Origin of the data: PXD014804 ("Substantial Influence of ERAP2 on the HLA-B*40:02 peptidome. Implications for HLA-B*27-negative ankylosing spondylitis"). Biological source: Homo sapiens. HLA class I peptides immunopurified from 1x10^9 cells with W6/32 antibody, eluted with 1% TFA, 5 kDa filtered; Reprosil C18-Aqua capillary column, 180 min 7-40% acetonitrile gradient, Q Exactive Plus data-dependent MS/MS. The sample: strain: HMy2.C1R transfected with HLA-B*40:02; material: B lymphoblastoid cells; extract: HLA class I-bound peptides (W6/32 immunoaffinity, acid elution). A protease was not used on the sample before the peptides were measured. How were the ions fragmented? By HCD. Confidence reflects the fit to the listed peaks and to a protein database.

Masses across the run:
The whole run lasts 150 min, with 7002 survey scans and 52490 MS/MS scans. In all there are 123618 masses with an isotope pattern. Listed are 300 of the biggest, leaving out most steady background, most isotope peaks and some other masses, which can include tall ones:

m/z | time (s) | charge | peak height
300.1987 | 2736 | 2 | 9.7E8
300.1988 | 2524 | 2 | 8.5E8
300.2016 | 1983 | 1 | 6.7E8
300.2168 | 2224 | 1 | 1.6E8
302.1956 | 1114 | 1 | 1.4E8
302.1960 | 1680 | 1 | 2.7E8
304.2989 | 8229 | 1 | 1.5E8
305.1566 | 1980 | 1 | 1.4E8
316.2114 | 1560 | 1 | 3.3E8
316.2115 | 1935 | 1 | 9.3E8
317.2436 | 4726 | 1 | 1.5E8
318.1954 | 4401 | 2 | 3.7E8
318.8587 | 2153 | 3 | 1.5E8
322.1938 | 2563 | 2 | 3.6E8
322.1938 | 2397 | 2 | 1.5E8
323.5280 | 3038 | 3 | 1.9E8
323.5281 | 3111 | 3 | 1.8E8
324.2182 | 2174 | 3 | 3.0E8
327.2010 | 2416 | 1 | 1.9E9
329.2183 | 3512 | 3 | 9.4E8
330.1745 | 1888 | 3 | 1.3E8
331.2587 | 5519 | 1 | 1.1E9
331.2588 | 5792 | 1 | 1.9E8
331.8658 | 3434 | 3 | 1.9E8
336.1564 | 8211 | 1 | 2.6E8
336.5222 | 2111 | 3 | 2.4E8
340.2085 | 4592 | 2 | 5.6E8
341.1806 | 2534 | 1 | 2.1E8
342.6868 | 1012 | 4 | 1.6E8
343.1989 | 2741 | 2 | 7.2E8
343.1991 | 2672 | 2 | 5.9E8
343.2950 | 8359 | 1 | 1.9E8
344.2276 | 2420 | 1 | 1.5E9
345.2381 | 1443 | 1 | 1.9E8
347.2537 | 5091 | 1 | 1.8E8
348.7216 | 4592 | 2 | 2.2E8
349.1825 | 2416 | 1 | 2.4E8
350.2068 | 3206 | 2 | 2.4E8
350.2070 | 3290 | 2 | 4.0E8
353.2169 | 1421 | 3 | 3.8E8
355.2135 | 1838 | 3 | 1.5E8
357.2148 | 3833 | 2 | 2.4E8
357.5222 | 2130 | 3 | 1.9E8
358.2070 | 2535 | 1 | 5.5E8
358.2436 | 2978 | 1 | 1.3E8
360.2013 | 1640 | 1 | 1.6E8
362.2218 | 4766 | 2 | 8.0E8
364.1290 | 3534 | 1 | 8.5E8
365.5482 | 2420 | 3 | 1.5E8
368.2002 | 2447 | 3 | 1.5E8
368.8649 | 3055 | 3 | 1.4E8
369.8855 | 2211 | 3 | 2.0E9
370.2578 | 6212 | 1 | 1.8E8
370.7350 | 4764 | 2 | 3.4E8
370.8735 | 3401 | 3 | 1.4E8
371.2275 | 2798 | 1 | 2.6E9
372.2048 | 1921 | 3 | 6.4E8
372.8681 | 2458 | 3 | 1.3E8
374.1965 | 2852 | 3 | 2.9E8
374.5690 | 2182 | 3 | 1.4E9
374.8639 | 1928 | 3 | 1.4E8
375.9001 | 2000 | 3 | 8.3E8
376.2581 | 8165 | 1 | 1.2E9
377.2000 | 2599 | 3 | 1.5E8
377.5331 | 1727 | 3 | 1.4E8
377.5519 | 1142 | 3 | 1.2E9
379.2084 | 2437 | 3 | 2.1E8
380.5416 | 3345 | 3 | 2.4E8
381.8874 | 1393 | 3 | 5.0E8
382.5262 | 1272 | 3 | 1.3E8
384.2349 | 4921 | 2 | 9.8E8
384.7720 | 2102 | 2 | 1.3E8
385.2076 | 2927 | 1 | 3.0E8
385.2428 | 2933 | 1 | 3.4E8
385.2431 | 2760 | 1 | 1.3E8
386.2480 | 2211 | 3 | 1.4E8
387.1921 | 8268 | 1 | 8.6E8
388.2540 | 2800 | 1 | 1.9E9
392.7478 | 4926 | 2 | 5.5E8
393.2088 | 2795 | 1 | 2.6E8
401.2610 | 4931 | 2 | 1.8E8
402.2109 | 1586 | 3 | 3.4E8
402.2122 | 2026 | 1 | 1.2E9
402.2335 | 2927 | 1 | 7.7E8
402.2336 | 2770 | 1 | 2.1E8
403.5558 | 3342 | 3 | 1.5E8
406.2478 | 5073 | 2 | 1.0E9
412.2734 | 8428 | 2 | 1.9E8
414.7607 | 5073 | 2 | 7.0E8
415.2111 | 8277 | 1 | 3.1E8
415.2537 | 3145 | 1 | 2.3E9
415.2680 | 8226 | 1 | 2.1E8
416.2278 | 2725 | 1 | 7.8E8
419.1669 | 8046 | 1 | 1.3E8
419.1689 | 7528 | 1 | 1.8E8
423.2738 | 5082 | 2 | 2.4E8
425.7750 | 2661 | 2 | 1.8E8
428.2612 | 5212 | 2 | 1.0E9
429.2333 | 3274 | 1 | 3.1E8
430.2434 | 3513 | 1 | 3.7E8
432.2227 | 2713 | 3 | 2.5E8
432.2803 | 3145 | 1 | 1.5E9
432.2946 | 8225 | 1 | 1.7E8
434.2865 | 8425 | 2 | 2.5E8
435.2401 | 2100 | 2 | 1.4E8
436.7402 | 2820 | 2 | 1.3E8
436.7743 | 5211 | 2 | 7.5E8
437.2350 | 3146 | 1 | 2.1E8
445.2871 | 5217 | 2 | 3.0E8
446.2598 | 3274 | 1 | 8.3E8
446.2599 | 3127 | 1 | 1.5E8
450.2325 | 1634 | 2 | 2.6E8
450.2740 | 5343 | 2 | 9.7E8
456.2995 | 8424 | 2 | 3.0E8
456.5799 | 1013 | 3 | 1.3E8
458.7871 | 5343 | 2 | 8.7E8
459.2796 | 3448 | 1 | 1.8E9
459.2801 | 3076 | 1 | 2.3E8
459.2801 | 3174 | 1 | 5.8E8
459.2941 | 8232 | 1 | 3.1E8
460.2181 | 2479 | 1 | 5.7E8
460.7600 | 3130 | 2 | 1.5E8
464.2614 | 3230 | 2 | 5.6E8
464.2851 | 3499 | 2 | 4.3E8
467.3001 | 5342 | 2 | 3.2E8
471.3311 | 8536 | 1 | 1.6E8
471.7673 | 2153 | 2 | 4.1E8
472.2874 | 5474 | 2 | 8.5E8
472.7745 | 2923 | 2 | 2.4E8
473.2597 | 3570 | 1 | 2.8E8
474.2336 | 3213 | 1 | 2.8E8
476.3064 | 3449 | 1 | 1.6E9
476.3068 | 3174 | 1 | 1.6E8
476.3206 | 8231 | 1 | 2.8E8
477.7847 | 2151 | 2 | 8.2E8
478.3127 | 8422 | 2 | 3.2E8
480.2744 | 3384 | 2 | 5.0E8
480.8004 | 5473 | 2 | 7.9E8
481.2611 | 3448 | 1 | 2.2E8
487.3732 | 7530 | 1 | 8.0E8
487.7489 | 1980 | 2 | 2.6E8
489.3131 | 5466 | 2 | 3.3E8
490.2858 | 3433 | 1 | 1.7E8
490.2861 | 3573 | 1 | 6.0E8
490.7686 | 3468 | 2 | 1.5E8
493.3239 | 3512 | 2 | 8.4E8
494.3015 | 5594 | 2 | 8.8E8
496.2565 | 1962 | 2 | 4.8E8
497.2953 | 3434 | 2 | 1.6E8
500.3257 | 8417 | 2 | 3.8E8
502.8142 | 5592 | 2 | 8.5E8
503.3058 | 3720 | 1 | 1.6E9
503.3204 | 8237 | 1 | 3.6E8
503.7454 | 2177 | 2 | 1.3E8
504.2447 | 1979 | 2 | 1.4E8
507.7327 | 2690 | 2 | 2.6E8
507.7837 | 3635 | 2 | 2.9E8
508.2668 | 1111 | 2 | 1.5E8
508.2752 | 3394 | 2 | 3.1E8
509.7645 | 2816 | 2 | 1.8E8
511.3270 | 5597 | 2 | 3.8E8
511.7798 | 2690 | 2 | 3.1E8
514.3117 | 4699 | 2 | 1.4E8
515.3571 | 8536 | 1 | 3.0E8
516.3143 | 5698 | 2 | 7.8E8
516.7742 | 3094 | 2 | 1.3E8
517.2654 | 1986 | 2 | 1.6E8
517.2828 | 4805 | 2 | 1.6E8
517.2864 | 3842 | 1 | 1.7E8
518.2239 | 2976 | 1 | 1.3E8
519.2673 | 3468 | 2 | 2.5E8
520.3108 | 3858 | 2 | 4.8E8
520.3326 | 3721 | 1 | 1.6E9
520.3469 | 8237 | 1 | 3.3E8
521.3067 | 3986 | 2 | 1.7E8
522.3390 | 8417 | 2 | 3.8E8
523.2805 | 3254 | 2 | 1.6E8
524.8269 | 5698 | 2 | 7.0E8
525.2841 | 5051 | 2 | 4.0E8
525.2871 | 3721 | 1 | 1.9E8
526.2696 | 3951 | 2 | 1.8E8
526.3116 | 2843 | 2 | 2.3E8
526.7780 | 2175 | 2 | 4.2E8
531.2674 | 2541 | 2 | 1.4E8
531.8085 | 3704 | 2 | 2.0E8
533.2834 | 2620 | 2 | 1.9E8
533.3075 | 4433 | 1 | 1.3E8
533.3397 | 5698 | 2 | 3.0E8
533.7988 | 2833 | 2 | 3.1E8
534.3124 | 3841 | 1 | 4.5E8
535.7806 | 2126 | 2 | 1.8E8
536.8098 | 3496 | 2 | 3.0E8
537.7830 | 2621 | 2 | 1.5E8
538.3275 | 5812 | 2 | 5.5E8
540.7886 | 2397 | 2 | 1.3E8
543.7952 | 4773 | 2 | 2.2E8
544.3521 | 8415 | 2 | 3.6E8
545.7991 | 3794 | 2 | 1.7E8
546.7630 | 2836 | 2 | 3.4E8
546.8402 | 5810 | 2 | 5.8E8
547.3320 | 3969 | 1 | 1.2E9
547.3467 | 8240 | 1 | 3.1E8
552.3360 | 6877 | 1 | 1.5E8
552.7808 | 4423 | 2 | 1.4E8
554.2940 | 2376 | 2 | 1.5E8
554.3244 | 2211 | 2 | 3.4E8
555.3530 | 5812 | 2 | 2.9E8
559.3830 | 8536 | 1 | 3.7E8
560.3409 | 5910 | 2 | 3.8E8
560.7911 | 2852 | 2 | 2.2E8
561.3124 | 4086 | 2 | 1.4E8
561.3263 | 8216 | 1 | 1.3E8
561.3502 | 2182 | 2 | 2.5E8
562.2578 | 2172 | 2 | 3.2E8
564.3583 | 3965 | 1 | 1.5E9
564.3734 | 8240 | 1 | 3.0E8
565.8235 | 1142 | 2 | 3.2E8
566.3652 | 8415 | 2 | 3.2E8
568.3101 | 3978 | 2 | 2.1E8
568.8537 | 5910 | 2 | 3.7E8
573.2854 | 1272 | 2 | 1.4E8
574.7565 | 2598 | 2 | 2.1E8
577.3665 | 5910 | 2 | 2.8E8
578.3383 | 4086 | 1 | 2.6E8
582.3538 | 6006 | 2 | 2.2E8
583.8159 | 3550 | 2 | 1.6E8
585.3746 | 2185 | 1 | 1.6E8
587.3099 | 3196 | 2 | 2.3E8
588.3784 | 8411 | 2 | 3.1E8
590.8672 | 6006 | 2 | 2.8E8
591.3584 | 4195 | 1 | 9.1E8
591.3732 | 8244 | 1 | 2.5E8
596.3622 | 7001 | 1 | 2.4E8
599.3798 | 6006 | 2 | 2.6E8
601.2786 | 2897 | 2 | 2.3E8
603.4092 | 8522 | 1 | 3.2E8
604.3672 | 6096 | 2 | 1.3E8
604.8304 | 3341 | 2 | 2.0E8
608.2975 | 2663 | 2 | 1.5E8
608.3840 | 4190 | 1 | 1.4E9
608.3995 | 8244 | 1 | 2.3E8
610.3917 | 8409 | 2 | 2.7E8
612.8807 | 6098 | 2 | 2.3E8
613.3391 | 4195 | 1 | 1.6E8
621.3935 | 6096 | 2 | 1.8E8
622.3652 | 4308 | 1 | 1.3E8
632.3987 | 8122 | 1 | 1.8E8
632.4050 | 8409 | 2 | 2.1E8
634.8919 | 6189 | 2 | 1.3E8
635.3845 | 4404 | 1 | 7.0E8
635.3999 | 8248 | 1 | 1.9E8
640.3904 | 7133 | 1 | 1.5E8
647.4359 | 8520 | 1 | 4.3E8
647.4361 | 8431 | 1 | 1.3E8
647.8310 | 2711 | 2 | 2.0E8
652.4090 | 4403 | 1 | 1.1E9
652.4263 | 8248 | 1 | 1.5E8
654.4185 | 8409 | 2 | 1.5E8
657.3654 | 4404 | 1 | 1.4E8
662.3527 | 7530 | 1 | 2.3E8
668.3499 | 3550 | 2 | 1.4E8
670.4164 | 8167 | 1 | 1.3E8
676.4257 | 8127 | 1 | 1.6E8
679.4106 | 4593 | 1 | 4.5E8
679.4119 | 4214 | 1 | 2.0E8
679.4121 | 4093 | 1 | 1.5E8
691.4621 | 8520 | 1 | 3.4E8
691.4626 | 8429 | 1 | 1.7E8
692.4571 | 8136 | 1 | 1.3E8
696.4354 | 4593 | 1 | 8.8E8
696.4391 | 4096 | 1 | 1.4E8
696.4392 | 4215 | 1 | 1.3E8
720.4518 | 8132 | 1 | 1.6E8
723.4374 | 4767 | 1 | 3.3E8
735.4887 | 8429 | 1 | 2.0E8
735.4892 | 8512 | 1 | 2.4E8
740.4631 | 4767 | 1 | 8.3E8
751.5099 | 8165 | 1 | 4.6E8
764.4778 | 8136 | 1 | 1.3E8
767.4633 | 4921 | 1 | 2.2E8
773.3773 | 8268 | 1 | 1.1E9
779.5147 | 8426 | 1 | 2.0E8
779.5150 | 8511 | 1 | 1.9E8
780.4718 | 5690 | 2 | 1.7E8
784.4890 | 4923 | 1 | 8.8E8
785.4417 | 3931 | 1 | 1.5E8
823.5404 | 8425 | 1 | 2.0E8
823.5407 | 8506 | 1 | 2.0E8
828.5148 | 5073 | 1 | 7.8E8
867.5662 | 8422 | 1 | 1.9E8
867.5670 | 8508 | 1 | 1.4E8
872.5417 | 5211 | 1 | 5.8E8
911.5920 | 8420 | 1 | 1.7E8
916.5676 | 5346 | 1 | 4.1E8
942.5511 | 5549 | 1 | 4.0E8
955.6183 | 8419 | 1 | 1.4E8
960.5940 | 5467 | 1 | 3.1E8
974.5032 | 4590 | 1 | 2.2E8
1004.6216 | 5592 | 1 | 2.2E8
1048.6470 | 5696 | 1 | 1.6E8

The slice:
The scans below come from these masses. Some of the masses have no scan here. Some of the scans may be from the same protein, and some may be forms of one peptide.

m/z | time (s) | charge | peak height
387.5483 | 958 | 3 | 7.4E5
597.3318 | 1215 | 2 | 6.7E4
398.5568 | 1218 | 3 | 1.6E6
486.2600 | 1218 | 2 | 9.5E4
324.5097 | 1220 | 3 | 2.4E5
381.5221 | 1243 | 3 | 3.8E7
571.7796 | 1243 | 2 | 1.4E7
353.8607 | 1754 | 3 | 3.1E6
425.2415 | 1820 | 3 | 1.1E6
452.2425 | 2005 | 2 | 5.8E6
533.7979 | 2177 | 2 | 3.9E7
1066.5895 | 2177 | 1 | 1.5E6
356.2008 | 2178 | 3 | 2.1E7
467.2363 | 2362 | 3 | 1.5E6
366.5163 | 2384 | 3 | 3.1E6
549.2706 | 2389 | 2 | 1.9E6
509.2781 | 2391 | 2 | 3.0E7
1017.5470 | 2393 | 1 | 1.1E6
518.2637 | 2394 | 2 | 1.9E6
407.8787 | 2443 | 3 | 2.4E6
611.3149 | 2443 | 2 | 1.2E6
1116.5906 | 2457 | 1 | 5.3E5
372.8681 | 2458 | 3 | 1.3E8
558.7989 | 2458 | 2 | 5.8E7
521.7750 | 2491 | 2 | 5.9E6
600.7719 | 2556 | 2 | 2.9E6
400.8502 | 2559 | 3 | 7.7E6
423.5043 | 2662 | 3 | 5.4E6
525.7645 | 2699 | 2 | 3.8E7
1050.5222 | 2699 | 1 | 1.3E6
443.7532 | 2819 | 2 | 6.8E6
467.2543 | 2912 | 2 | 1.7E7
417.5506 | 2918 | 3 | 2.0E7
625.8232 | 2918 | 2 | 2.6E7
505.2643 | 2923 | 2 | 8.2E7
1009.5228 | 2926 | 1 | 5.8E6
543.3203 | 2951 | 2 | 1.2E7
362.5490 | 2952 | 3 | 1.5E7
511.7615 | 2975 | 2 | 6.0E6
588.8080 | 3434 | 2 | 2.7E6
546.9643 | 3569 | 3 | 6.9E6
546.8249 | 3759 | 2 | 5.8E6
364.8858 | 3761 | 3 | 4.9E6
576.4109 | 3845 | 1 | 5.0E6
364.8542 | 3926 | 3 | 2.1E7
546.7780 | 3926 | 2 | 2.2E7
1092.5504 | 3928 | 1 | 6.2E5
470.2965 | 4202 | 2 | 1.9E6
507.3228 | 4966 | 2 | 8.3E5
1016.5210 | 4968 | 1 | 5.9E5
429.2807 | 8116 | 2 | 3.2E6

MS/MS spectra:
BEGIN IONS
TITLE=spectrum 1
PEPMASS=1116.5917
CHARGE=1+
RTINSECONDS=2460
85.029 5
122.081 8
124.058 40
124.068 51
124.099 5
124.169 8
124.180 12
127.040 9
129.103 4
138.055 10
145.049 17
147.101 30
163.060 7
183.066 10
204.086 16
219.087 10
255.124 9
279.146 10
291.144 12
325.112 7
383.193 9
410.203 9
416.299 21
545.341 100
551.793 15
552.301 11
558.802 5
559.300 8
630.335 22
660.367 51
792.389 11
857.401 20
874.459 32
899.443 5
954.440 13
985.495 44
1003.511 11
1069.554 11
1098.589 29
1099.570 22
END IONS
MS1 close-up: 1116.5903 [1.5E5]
Likeliest peptide: IEVDDERKL 99%
Labelled peaks:
416.299,y3
545.341,y4
660.367,y5
857.401,b7
874.459,y7
985.495,b8
1003.511,y8
1098.589,p-H2O
1099.570,p-NH3

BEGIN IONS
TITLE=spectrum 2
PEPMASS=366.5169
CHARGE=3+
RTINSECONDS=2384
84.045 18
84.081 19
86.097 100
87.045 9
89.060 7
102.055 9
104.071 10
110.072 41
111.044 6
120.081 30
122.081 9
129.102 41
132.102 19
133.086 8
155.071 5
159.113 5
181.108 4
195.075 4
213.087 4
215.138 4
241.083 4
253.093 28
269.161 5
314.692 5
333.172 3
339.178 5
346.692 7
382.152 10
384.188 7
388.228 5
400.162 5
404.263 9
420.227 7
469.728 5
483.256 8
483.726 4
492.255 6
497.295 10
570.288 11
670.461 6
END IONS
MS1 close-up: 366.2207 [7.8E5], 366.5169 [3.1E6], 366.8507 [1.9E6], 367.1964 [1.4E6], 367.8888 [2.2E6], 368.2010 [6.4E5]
Likeliest peptide: HDFKSVDHL 99%
Labelled peaks:
84.081,imm(K-NH3)
86.097,imm(L/I)
110.072,imm(H)
120.081,imm(F)
132.102,y1
253.093,b2
269.161,y2
382.152,b3-H2O
384.188,y3
400.162,b3
483.256,y4
483.726,b8²⁺
570.288,y5

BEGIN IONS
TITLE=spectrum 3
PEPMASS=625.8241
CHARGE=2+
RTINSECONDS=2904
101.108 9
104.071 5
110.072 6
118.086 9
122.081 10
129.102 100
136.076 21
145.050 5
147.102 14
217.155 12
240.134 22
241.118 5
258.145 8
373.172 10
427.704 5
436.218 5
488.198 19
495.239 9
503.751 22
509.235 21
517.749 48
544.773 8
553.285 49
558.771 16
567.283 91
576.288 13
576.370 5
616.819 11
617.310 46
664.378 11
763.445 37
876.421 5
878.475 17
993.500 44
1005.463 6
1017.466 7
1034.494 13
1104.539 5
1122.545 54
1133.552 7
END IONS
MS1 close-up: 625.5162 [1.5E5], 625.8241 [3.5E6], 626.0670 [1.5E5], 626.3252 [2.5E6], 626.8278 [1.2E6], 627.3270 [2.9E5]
Likeliest peptide: KEDDVRQYVV 99%
Labelled peaks:
101.108,a1
118.086,y1
136.076,imm(Y)
217.155,y2
240.134,b2-H2O
241.118,b2-NH3
258.145,b2
373.172,b3
427.704,b7-NH3²⁺
436.218,b7²⁺
488.198,b4
509.235,b8-NH3²⁺
517.749,b8²⁺
558.771,b9-NH3²⁺
567.283,b9²⁺
616.819,p-H2O²⁺
617.310,p-NH3²⁺
664.378,y5
763.445,y6
878.475,y7
993.500,y8
1017.466,b8-NH3
1034.494,b8
1104.539,y9-H2O
1122.545,y9
1133.552,b9

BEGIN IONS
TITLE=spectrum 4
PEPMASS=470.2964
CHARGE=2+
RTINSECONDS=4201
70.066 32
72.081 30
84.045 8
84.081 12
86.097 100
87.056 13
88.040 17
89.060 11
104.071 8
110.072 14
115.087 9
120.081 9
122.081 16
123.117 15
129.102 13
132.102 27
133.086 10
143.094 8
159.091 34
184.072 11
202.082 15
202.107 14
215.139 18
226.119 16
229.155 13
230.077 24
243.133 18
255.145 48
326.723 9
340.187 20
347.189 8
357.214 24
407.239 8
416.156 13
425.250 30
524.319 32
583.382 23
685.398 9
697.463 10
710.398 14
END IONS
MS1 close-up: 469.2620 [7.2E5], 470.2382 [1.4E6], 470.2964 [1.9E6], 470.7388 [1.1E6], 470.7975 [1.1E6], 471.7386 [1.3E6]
Likeliest peptide: LEKVLPQL 85%
Labelled peaks:
70.066,imm(P)
72.081,imm(V)
84.045,imm(E-H2O)
84.081,imm(K-NH3)
86.097,imm(L/I)
132.102,y1
215.139,a2
243.133,b2
340.187,y3-NH3
357.214,y3
583.382,b5
697.463,y6

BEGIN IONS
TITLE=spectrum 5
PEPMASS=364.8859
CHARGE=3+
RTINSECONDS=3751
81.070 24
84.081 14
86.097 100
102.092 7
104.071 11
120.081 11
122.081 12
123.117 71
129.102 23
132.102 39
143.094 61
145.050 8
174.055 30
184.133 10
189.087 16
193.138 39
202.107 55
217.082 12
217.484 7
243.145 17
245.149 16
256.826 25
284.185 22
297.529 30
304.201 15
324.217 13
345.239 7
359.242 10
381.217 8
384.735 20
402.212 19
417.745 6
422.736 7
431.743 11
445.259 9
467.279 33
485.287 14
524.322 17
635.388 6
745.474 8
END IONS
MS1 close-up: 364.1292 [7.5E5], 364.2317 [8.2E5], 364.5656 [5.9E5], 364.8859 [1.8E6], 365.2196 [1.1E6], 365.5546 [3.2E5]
Likeliest peptide: SEKLFRTVL 99%
Labelled peaks:
84.081,imm(K-NH3)
86.097,imm(L/I)
120.081,imm(F)
132.102,y1
189.087,a2
217.082,b2
381.217,b6²⁺
422.736,b7-H2O²⁺
431.743,b7²⁺
635.388,y5

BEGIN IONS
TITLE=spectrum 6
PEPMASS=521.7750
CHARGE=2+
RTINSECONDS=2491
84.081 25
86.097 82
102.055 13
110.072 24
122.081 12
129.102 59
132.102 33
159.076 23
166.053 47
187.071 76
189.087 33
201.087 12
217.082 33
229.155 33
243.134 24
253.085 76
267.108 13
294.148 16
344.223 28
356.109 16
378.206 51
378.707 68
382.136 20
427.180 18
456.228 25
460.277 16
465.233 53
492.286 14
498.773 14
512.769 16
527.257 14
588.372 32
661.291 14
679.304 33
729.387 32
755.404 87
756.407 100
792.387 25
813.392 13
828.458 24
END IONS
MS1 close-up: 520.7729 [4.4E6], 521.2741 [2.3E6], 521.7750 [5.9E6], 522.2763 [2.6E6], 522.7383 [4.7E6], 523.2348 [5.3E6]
Likeliest peptide: (-17.03)-QEDVKKAEL 99%
Labelled peaks:
84.081,imm(K-NH3)
86.097,imm(L/I)
102.055,imm(E)
132.102,y1
243.134,y2-H2O
344.223,y6²⁺
356.109,b3
456.228,b8²⁺
460.277,y4
512.769,p-H2O²⁺
588.372,y5

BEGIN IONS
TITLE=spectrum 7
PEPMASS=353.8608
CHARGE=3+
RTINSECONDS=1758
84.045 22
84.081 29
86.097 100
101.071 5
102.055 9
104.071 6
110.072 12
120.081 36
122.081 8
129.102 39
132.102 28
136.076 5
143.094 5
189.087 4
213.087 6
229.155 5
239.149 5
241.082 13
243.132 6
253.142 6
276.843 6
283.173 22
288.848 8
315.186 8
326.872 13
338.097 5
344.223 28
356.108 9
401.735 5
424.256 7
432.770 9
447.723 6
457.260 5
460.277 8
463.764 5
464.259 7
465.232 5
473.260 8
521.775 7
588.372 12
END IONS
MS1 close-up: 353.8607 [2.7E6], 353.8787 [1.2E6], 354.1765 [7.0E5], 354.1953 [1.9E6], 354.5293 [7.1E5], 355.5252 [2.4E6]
Compared with scan 6, this peptide measures about 17.03 Da heavier. Shared peaks include that scan's y1, y4, y5 and y6²⁺.
Likeliest peptide: QEDVKKAEL 99%
Labelled peaks:
84.045,imm(E-H2O)
84.081,imm(K-NH3)
86.097,imm(L/I)
101.071,a1
102.055,imm(E)
132.102,y1
241.082,b2-NH3
243.132,y2-H2O
344.223,y6²⁺
356.108,b3-NH3
401.735,y7²⁺
460.277,y4
588.372,y5

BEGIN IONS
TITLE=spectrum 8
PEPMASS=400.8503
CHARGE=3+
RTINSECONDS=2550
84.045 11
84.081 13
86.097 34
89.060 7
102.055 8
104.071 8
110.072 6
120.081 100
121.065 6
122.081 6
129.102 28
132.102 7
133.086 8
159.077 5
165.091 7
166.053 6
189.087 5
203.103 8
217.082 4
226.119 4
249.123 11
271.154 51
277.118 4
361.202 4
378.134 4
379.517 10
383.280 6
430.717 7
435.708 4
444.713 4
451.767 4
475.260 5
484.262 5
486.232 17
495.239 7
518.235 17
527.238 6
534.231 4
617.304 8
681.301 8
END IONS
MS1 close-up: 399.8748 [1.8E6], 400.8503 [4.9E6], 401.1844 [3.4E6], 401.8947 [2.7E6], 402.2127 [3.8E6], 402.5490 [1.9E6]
Likeliest peptide: FEDKFRPDM(+15.99) 99%
Labelled peaks:
84.045,imm(E-H2O)
84.081,imm(K-NH3)
102.055,imm(E)
120.081,imm(F)
166.053,y1
217.082,y2-CH4SO
249.123,a2
277.118,b2
378.134,y3
379.517,p-CH4SO³⁺
495.239,y8-CH4SO²⁺
518.235,y8-H2O²⁺
527.238,y8²⁺
534.231,y4
617.304,y5-CH4SO
681.301,y5

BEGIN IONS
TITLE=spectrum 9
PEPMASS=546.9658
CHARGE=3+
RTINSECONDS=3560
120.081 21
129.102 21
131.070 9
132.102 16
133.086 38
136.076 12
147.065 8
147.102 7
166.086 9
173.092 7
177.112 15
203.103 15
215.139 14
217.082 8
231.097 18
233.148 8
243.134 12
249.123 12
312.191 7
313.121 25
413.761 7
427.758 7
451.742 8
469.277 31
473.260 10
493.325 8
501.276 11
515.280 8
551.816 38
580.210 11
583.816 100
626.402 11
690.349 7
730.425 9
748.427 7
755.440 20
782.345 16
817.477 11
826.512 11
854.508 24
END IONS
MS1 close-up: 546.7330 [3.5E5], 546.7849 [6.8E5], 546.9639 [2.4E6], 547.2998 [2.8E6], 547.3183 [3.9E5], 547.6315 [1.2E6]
Likeliest peptide: unknown

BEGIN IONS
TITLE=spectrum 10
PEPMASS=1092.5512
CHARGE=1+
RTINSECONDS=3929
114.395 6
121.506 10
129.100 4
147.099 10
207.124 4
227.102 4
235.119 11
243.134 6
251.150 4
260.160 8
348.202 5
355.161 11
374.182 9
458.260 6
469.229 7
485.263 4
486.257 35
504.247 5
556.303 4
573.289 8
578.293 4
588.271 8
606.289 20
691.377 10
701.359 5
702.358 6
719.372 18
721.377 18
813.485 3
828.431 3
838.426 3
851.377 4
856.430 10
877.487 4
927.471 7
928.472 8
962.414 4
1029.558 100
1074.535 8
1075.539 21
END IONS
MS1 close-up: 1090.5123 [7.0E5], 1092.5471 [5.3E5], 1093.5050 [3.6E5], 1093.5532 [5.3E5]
Likeliest peptide: EELPHIHAF 99%
Labelled peaks:
348.202,LPH internal
374.182,y3
469.229,b4
485.263,PHIH internal
578.293,a5
606.289,b5
691.377,a6
701.359,b6-H2O
719.372,b6
721.377,y6
828.431,a7
838.426,b7-H2O
856.430,b7
927.471,b8
1074.535,p-H2O

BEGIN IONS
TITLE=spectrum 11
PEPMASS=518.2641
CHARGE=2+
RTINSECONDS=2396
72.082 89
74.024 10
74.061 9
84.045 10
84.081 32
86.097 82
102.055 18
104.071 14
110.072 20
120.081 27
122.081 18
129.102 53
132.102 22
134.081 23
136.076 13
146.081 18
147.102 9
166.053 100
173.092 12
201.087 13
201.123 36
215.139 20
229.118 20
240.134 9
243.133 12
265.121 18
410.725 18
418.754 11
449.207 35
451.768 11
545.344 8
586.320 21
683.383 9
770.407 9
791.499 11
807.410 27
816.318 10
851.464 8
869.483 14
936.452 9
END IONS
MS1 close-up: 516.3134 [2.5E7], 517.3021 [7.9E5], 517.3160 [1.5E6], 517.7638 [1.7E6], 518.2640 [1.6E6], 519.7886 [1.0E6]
Likeliest peptide: VENFRSQGV 60%
Labelled peaks:
72.082,imm(V)
84.045,imm(E-H2O)
102.055,imm(E)
120.081,imm(F)
201.123,a2
229.118,b2
807.410,y7
936.452,y8

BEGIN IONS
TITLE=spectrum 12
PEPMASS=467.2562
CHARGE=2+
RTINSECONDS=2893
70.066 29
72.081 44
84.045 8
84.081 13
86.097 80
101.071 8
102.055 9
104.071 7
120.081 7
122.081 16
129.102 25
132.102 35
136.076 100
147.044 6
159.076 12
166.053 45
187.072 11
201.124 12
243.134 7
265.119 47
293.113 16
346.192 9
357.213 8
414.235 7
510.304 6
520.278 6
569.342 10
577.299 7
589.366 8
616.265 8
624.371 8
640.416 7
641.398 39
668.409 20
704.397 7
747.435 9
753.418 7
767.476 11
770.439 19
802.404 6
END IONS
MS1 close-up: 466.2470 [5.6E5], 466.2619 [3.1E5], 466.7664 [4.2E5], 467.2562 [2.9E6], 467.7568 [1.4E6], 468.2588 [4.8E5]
Likeliest peptide: YEKVGPQL 99%
Labelled peaks:
70.066,imm(P)
72.081,imm(V)
84.045,imm(E-H2O)
84.081,imm(K-NH3)
86.097,imm(L/I)
101.071,imm(Q)
102.055,imm(E)
132.102,y1
136.076,imm(Y)
243.134,y2-NH3
265.119,a2
293.113,b2
357.213,y3
414.235,y4
520.278,b4
577.299,b5
624.371,y6-NH3
641.398,y6
753.418,y7-NH3
770.439,y7
802.404,b7

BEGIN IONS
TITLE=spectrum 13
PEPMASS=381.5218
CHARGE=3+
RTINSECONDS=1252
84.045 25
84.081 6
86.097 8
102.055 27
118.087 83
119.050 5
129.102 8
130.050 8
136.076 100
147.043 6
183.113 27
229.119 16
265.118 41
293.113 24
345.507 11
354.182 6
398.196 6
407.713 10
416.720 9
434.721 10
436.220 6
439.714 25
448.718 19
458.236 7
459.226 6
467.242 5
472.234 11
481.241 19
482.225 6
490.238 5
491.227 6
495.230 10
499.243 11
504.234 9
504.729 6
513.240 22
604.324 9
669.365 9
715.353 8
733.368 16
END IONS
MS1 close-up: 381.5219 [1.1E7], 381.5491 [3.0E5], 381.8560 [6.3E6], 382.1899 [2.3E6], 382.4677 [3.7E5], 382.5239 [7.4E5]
Likeliest peptide: YEKRM(+15.99)ATEV 99%
Labelled peaks:
84.045,imm(E-H2O)
84.081,imm(K-NH3)
102.055,imm(E)
118.087,y1
136.076,imm(Y)
229.119,y2-H2O
265.118,a2
293.113,b2
398.196,b6²⁺
416.720,y7-H2O²⁺
439.714,b7-H2O²⁺
448.718,b7²⁺
481.241,y8-H2O²⁺
504.234,b8-H2O²⁺
504.729,b8-NH3²⁺
513.240,b8²⁺

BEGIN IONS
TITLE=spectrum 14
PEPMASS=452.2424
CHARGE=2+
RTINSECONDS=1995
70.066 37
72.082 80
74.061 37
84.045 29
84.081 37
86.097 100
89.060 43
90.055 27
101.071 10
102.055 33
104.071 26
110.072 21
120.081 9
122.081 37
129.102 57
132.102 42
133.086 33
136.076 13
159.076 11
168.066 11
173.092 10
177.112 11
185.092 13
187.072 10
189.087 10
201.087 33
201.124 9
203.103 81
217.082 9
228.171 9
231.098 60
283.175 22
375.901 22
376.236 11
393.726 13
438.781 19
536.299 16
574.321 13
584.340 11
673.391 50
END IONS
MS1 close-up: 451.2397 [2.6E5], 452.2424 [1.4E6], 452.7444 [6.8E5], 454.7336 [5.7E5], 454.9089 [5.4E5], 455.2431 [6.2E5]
Likeliest peptide: TEVKINEA 90%
Labelled peaks:
72.082,imm(V)
74.061,a1
84.045,imm(E-H2O)
84.081,imm(K-NH3)
86.097,imm(L/I)
90.055,y1
102.055,imm(E)
201.087,y2-H2O
203.103,a2
228.171,VK internal
231.098,b2
574.321,y5
673.391,y6

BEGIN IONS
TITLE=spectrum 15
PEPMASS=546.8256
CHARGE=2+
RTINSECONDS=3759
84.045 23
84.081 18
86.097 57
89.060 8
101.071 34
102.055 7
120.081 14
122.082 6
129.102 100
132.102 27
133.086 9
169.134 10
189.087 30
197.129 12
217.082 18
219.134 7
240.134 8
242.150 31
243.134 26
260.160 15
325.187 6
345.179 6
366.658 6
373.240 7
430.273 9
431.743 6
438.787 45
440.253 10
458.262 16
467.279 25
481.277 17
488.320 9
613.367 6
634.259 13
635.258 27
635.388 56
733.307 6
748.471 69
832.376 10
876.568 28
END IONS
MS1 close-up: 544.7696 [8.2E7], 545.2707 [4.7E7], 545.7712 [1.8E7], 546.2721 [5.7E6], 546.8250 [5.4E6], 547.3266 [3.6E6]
Same neutral mass as scan 5, in a different charge state and at about the same time. The peaks in common include that scan's b2, b7²⁺, y1 and y5.
Likeliest peptide: SEKLFRTVL 99%
Labelled peaks:
84.045,imm(E-H2O)
84.081,imm(K-NH3)
86.097,imm(L/I)
102.055,imm(E)
120.081,imm(F)
132.102,y1
189.087,a2
217.082,b2
345.179,b3
430.273,y7-NH3²⁺
431.743,b7²⁺
438.787,y7²⁺
440.253,b4-H2O
458.262,b4
481.277,b8²⁺
488.320,y4
635.388,y5
748.471,y6
876.568,y7

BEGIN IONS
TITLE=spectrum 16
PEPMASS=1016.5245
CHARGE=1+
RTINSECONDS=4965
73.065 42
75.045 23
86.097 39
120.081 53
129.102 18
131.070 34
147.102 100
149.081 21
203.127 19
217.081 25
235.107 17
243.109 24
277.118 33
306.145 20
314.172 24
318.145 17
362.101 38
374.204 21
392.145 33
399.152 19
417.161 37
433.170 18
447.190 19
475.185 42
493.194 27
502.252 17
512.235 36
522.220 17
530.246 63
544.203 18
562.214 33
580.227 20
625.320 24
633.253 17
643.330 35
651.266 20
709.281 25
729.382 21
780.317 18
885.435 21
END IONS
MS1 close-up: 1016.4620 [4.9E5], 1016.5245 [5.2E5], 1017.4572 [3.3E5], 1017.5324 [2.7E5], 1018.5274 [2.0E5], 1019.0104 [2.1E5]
Likeliest peptide: SEAELLNQL 99%
Labelled peaks:
86.097,imm(L/I)
217.081,b2
314.172,AEL internal
374.204,y3
399.152,b4-H2O
417.161,b4
502.252,a5
512.235,b5-H2O
530.246,b5
625.320,b6-H2O
643.330,b6
885.435,b8

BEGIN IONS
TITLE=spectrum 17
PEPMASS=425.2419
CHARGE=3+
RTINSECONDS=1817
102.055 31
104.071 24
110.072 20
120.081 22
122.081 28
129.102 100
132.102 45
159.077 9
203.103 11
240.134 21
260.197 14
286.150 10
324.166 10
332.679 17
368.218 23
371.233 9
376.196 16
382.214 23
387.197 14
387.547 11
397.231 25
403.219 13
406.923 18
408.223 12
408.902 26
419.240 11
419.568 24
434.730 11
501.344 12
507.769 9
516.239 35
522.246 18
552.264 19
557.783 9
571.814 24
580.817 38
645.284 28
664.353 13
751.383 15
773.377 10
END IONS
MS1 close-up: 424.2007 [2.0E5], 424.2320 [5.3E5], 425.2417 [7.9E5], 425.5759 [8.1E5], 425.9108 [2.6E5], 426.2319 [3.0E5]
Likeliest peptide: RETEEKLQKL 99%
Labelled peaks:
102.055,imm(E)
132.102,y1
260.197,y2
286.150,b2
371.233,y3-NH3
387.197,b3
419.240,p-H2O³⁺
419.568,p-NH3³⁺
434.730,b7-H2O²⁺
501.344,y4
507.769,b8²⁺
516.239,b4
571.814,b9²⁺
645.284,b5
773.377,b6

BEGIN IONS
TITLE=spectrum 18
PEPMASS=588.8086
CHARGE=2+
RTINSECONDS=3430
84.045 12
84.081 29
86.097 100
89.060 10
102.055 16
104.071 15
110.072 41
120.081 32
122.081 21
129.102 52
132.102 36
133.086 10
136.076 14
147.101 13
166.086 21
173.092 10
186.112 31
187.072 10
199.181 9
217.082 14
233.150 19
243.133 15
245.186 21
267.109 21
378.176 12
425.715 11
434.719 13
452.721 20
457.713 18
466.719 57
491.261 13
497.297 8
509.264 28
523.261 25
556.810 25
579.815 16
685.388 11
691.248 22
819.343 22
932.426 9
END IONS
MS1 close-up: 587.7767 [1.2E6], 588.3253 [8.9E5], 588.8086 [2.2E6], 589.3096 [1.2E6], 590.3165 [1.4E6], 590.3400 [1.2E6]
Likeliest peptide: HENYM(+15.99)KILL 99%
Labelled peaks:
84.045,imm(E-H2O)
84.081,imm(K-NH3)
86.097,imm(L/I)
102.055,imm(E)
110.072,imm(H)
132.102,y1
136.076,imm(Y)
245.186,y2
267.109,b2
457.713,b7-H2O²⁺
466.719,b7²⁺
523.261,b8²⁺
556.810,p-CH4SO²⁺
691.248,b5
819.343,b6
932.426,b7

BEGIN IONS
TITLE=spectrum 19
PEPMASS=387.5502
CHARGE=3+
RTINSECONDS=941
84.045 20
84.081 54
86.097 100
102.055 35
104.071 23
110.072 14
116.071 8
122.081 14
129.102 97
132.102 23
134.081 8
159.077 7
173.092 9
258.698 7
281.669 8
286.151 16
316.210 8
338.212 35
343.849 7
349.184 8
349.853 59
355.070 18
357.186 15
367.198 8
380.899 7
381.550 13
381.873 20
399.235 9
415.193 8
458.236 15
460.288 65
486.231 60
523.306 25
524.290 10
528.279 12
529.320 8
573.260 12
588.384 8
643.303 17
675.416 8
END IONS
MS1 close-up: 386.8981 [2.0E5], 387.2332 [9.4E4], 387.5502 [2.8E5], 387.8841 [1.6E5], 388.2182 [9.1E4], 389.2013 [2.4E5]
Likeliest peptide: REAESKARTL 99%
Labelled peaks:
84.045,imm(E-H2O)
84.081,imm(K-NH3)
86.097,imm(L/I)
102.055,imm(E)
132.102,y1
286.151,b2
338.212,y6²⁺
357.186,b3
381.550,p-H2O³⁺
381.873,p-NH3³⁺
458.236,a4
460.288,y4
486.231,b4
573.260,b5
588.384,y5
675.416,y6

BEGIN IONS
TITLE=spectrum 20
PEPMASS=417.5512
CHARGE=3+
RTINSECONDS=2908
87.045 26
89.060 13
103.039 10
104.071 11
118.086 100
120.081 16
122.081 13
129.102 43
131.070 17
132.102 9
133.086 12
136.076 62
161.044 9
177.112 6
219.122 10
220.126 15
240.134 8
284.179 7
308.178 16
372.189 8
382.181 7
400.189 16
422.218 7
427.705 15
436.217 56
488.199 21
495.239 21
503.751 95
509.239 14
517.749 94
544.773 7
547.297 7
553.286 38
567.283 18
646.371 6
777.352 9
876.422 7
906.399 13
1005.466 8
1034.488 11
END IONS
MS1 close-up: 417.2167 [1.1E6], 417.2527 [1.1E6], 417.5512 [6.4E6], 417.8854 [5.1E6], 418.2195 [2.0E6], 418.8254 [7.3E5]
Same neutral mass as scan 3, at another charge and at about the same time. Recurring here: that scan's b4, b7²⁺, b8, b8²⁺, b9²⁺ and y1.
Likeliest peptide: KEDDVRQYVV 99%
Labelled peaks:
118.086,y1
136.076,imm(Y)
240.134,b2-H2O
372.189,b6²⁺
427.705,b7-NH3²⁺
436.217,b7²⁺
488.199,b4
509.239,b8-NH3²⁺
517.749,b8²⁺
547.297,VRQY internal
567.283,b9²⁺
1034.488,b8

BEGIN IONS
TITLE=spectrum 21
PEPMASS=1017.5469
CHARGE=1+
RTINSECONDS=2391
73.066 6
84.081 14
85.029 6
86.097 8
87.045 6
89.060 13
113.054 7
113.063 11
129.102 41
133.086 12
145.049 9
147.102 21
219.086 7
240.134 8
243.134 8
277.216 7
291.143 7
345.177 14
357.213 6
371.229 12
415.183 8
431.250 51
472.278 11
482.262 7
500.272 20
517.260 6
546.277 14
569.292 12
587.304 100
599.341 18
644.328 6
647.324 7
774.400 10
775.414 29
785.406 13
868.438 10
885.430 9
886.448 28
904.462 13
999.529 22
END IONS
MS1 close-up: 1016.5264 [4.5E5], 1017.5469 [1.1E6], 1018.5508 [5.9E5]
Likeliest peptide: IEKTDPTTL 99%
Labelled peaks:
84.081,imm(K-NH3)
86.097,imm(L/I)
243.134,b2
345.177,KTD internal
371.229,b3
415.183,TDPT internal
431.250,y4
472.278,b4
546.277,y5
569.292,b5-H2O
587.304,b5
647.324,y6
775.414,y7
785.406,b7
868.438,b8-H2O
886.448,b8
904.462,y8
999.529,p-H2O

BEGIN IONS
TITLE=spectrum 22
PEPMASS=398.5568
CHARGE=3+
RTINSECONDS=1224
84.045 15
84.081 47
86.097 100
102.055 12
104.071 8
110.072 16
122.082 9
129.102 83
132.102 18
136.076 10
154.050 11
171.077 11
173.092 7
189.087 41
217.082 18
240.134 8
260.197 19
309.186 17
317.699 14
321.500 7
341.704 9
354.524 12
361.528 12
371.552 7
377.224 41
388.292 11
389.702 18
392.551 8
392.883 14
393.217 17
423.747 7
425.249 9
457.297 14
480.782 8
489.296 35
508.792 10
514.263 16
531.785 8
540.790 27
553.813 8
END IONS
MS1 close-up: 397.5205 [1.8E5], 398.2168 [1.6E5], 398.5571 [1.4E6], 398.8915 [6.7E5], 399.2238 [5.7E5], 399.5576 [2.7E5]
Likeliest peptide: SEKNM(+15.99)SIKKL 98%
Labelled peaks:
84.045,imm(E-H2O)
84.081,imm(K-NH3)
86.097,imm(L/I)
102.055,imm(E)
132.102,y1
173.092,b3²⁺
189.087,a2
217.082,b2
260.197,y2
377.224,p-CH4SO³⁺
388.292,y3
392.551,p-H2O³⁺
392.883,p-NH3³⁺
393.217,p-NH3³⁺ isotope
425.249,y7²⁺
457.297,y8-CH4SO²⁺
480.782,y8-NH3²⁺
489.296,y8²⁺
531.785,b9²⁺
553.813,y9²⁺

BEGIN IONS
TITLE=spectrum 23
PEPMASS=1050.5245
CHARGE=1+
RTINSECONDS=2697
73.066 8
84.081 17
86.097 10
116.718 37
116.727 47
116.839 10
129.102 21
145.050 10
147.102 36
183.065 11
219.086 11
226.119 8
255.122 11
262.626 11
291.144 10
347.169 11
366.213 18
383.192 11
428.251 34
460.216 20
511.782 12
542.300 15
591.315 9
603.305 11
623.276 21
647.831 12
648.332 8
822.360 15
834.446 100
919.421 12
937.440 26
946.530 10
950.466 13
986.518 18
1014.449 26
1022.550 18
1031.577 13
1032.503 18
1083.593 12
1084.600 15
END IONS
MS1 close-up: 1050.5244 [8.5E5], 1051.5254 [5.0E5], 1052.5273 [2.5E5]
Likeliest peptide: SESRYPQAL 98%
Labelled peaks:
86.097,imm(L/I)
428.251,y4
460.216,b4
591.315,y5
623.276,b5
834.446,y7
919.421,b8
1032.503,p-H2O

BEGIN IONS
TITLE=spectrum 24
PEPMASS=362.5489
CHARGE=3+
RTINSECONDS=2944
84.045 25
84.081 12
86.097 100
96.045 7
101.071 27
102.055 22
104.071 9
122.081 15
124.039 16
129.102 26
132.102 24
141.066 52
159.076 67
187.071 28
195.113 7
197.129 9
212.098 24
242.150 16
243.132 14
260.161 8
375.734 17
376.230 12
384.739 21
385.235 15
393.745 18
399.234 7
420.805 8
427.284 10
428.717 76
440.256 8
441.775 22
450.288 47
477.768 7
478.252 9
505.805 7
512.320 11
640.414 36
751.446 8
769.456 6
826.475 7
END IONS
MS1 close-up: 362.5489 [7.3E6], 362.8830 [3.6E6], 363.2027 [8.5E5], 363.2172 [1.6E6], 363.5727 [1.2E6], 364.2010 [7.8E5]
Likeliest peptide: GEIRELKQL 98%
Labelled peaks:
84.045,imm(E-H2O)
84.081,imm(K-NH3)
86.097,imm(L/I)
101.071,imm(Q)
102.055,imm(E)
132.102,y1
159.076,a2
187.071,b2
242.150,y2-H2O
243.132,y2-NH3
260.161,y2
384.739,y6-H2O²⁺
385.235,y6-NH3²⁺
393.745,y6²⁺
399.234,EIR internal
441.775,y7-NH3²⁺
450.288,y7²⁺
477.768,b8²⁺
505.805,y8-H2O²⁺
512.320,IREL internal
769.456,y6-NH3
826.475,b7

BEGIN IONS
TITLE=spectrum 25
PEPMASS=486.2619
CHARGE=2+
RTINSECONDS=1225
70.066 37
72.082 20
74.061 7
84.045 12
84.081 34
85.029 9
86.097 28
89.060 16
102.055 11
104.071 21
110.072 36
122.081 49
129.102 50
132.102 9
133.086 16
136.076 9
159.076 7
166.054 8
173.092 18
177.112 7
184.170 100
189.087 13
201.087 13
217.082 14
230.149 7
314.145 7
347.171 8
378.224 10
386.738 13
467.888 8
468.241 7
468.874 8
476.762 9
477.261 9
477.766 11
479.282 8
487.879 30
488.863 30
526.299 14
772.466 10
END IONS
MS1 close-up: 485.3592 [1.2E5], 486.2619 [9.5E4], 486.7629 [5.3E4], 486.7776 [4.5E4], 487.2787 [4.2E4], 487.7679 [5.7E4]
Likeliest peptide: SETKVISHA 85%
Labelled peaks:
72.082,imm(V)
74.061,imm(T)
84.045,imm(E-H2O)
84.081,imm(K-NH3)
86.097,imm(L/I)
102.055,imm(E)
110.072,imm(H)
189.087,a2
217.082,b2
314.145,y3
378.224,y7²⁺
477.261,p-H2O²⁺
477.766,p-H2O²⁺ isotope
526.299,y5

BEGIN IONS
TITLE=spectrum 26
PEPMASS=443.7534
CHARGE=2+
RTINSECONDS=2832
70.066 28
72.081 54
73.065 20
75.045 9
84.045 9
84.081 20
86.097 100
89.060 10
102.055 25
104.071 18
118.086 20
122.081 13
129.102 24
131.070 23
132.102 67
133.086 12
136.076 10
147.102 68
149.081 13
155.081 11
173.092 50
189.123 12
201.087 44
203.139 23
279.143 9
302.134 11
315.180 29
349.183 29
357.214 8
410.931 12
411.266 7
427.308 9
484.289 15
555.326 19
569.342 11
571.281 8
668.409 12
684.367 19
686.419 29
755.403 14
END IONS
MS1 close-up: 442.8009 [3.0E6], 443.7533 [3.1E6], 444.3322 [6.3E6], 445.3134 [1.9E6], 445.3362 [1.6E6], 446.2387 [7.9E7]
Likeliest peptide: AEGGKGALAL 90%
Labelled peaks:
84.045,imm(E-H2O)
84.081,imm(K-NH3)
86.097,imm(L/I)
102.055,imm(E)
132.102,y1
173.092,a2
201.087,b2
203.139,y2
571.281,b7
684.367,b8
686.419,y8
755.403,b9

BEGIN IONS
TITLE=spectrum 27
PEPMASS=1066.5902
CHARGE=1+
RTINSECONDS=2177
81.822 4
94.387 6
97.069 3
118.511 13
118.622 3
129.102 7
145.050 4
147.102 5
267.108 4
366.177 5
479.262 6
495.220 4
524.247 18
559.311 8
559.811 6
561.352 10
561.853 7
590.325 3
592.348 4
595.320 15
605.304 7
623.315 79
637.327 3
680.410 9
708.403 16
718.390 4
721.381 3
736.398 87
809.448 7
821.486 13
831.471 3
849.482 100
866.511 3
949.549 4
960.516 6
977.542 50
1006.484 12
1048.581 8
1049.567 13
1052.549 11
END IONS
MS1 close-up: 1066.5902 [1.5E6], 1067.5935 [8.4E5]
Likeliest peptide: KEEHVIIQA 99%
Labelled peaks:
267.108,EH internal
366.177,EHV internal
479.262,EHVI internal
495.220,EEHV internal
524.247,b4
595.320,a5
605.304,b5-H2O
623.315,b5
680.410,y6
708.403,a6
718.390,b6-H2O
736.398,b6
809.448,y7
821.486,a7
831.471,b7-H2O
849.482,b7
949.549,a8
960.516,b8-NH3
977.542,b8
1048.581,p-H2O
1049.567,p-NH3

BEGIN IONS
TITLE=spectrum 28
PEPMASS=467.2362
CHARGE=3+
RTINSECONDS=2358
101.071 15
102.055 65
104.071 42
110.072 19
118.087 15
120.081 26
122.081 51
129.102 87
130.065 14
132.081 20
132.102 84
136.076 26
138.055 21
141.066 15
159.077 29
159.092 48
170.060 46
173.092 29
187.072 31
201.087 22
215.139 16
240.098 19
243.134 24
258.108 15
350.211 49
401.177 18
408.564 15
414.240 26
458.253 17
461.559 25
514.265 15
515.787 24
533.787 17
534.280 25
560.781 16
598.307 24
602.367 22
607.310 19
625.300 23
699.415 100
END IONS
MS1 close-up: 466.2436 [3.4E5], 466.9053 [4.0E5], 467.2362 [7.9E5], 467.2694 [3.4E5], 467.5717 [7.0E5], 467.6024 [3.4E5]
Likeliest peptide: WEQQEPGERKL 90%
Labelled peaks:
101.071,imm(Q)
102.055,imm(E)
132.102,y1
159.092,imm(W)
350.211,y6²⁺
461.559,p-NH3³⁺
533.787,y9-H2O²⁺
534.280,y9-NH3²⁺
598.307,y10-H2O²⁺
602.367,y5
607.310,y10²⁺
699.415,y6

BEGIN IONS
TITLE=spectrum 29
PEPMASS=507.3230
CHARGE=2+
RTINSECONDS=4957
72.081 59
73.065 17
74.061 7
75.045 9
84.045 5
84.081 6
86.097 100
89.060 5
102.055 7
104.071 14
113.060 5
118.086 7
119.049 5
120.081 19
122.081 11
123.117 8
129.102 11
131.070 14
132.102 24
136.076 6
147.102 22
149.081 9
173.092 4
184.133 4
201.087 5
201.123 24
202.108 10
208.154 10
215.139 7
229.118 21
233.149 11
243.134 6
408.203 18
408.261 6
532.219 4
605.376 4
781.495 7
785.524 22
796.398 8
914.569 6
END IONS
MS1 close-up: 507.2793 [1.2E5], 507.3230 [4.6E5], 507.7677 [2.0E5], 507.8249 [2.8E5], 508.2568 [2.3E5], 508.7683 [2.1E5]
Likeliest peptide: VEAIRLVTL 99%
Labelled peaks:
72.081,imm(V)
74.061,imm(T)
84.045,imm(E-H2O)
86.097,imm(L/I)
102.055,imm(E)
132.102,y1
173.092,EA-CO internal
201.087,EA internal
201.123,a2
215.139,y2-H2O
229.118,b2
233.149,y2
781.495,b7
785.524,y7
914.569,y8

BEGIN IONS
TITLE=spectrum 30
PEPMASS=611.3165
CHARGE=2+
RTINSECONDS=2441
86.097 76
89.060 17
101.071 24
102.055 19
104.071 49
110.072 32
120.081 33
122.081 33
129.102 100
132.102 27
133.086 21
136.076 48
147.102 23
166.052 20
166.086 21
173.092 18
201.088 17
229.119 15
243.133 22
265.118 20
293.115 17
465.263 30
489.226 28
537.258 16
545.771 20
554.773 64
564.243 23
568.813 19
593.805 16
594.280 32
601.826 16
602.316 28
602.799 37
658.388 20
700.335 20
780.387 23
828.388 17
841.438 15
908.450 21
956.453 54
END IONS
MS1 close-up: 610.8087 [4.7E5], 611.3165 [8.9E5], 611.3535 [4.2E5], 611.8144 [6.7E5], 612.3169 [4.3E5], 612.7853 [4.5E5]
Likeliest peptide: YERDQERIL 90%
Labelled peaks:
86.097,imm(L/I)
101.071,imm(Q)
102.055,imm(E)
132.102,y1
136.076,imm(Y)
265.118,a2
293.115,b2
465.263,y7²⁺
489.226,b7²⁺
537.258,b8-NH3²⁺
545.771,b8²⁺
564.243,b4
602.316,p-H2O²⁺
602.799,p-NH3²⁺
658.388,y5

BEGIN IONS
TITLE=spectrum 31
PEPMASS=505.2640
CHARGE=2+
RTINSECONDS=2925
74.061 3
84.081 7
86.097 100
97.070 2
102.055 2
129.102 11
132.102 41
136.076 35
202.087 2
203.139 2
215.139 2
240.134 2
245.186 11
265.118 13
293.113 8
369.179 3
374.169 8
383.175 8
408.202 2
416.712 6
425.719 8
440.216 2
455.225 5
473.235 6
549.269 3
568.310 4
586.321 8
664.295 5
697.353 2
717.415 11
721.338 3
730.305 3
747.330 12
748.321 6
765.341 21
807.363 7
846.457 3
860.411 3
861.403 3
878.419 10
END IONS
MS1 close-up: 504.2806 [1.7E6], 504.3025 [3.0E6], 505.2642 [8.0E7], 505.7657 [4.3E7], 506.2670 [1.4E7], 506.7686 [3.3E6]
Likeliest peptide: YEKQDTLL 99%
Labelled peaks:
74.061,imm(T)
84.081,imm(K-NH3)
86.097,imm(L/I)
102.055,imm(E)
132.102,y1
136.076,imm(Y)
215.139,TL internal
245.186,y2
265.118,a2
293.113,b2
374.169,b6-H2O²⁺
383.175,b6²⁺
473.235,KQDT internal
549.269,b4
664.295,b5
717.415,y6
747.330,b6-H2O
748.321,b6-NH3
765.341,b6
846.457,y7
860.411,b7-H2O
861.403,b7-NH3
878.419,b7

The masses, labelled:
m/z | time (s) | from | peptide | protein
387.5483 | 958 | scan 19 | REAESKARTL | MORC2
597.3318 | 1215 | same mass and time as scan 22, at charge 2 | SEKNM(+15.99)SIKKL | PSMC5
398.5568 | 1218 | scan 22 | SEKNM(+15.99)SIKKL | PSMC5
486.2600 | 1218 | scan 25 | SETKVISHA | HECTD4
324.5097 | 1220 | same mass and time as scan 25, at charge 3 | SETKVISHA | HECTD4
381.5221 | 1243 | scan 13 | YEKRM(+15.99)ATEV | RPS6
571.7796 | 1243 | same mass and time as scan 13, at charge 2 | YEKRM(+15.99)ATEV | RPS6
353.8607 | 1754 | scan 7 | QEDVKKAEL | HAUS1
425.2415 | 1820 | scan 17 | RETEEKLQKL | MORC2
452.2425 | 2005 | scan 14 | TEVKINEA | DNAH17 (or a close relative)
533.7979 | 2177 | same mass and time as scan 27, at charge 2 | KEEHVIIQA | HLA-DRA
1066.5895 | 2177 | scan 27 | KEEHVIIQA | HLA-DRA
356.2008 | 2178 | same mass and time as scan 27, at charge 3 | KEEHVIIQA | HLA-DRA
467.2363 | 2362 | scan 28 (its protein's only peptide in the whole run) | WEQQEPGERKL | BOP1 (rests on one peptide)
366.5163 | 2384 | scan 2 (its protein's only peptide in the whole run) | HDFKSVDHL | TADA3 (rests on one peptide)
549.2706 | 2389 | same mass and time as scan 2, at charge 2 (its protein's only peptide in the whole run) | HDFKSVDHL | TADA3 (rests on one peptide)
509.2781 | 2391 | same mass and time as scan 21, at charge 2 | IEKTDPTTL | MTHFD1
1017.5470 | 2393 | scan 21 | IEKTDPTTL | MTHFD1
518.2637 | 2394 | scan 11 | VENFRSQGV (uncertain) | DNAH17, if the peptide is right
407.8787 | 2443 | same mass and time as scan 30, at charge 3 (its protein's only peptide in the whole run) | YERDQERIL | UPF3B (rests on one peptide)
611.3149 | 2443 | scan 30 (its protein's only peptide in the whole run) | YERDQERIL | UPF3B (rests on one peptide)
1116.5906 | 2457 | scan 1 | IEVDDERKL | RPS6
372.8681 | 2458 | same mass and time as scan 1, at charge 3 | IEVDDERKL | RPS6
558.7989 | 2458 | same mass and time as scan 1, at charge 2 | IEVDDERKL | RPS6
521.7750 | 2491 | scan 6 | (-17.03)-QEDVKKAEL | HAUS1
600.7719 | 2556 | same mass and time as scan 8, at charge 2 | FEDKFRPDM(+15.99) | PSMB7
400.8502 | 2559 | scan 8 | FEDKFRPDM(+15.99) | PSMB7
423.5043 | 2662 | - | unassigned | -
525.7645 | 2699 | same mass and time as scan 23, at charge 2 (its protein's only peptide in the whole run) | SESRYPQAL | MITD1 (rests on one peptide)
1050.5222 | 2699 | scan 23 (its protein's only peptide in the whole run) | SESRYPQAL | MITD1 (rests on one peptide)
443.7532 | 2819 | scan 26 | AEGGKGALAL | MTHFD1
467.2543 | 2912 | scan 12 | YEKVGPQL | MORC2
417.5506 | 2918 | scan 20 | KEDDVRQYVV | RPS6
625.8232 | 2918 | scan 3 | KEDDVRQYVV | RPS6
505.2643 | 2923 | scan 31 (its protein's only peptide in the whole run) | YEKQDTLL | STT3A (rests on one peptide)
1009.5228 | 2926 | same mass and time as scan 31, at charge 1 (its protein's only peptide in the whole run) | YEKQDTLL | STT3A (rests on one peptide)
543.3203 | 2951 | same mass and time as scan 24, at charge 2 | GEIRELKQL | CCDC85B
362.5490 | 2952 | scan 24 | GEIRELKQL | CCDC85B
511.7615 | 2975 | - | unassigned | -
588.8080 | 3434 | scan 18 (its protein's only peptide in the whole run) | HENYM(+15.99)KILL | PCMTD1 (rests on one peptide)
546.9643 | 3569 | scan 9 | unassigned | -
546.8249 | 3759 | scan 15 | SEKLFRTVL | DNAH17 (or a close relative)
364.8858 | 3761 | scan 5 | SEKLFRTVL | DNAH17 (or a close relative)
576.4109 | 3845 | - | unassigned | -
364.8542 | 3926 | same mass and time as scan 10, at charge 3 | EELPHIHAF | BOLA2
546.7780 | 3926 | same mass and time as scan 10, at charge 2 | EELPHIHAF | BOLA2
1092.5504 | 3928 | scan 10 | EELPHIHAF | BOLA2
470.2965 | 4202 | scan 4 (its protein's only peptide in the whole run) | LEKVLPQL | CENPX (rests on one peptide)
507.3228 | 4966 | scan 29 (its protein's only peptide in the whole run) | VEAIRLVTL | STAG1 (rests on one peptide)
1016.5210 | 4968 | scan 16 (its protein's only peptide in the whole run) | SEAELLNQL | ZNF646 (rests on one peptide)
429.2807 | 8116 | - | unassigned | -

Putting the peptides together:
- Scans 1, 3, 13 and 20: 3 peptides of Small ribosomal subunit protein eS6 (RPS6, P62753). These scans cover residues 16-24, 28-36 and 149-158 of its 249 residues.
- Scans 5, 14 and 15: 2 peptides of Dynein axonemal heavy chain 17 (DNAH17, Q9UFH2). These scans cover residues 3640-3647 and 4168-4176 of its 4462 residues. Each could also come from a close relative. Scan 11 may belong here too.
- Scans 12, 17 and 19: 3 peptides of ATPase MORC2 (MORC2, Q9Y6X9). These scans cover residues 307-316, 394-401 and 988-997 of its 1032 residues.
- Scans 21 and 26: 2 peptides of C-1-tetrahydrofolate synthase, cytoplasmic (MTHFD1, P11586). These scans cover residues 502-510 and 789-798 of its 935 residues.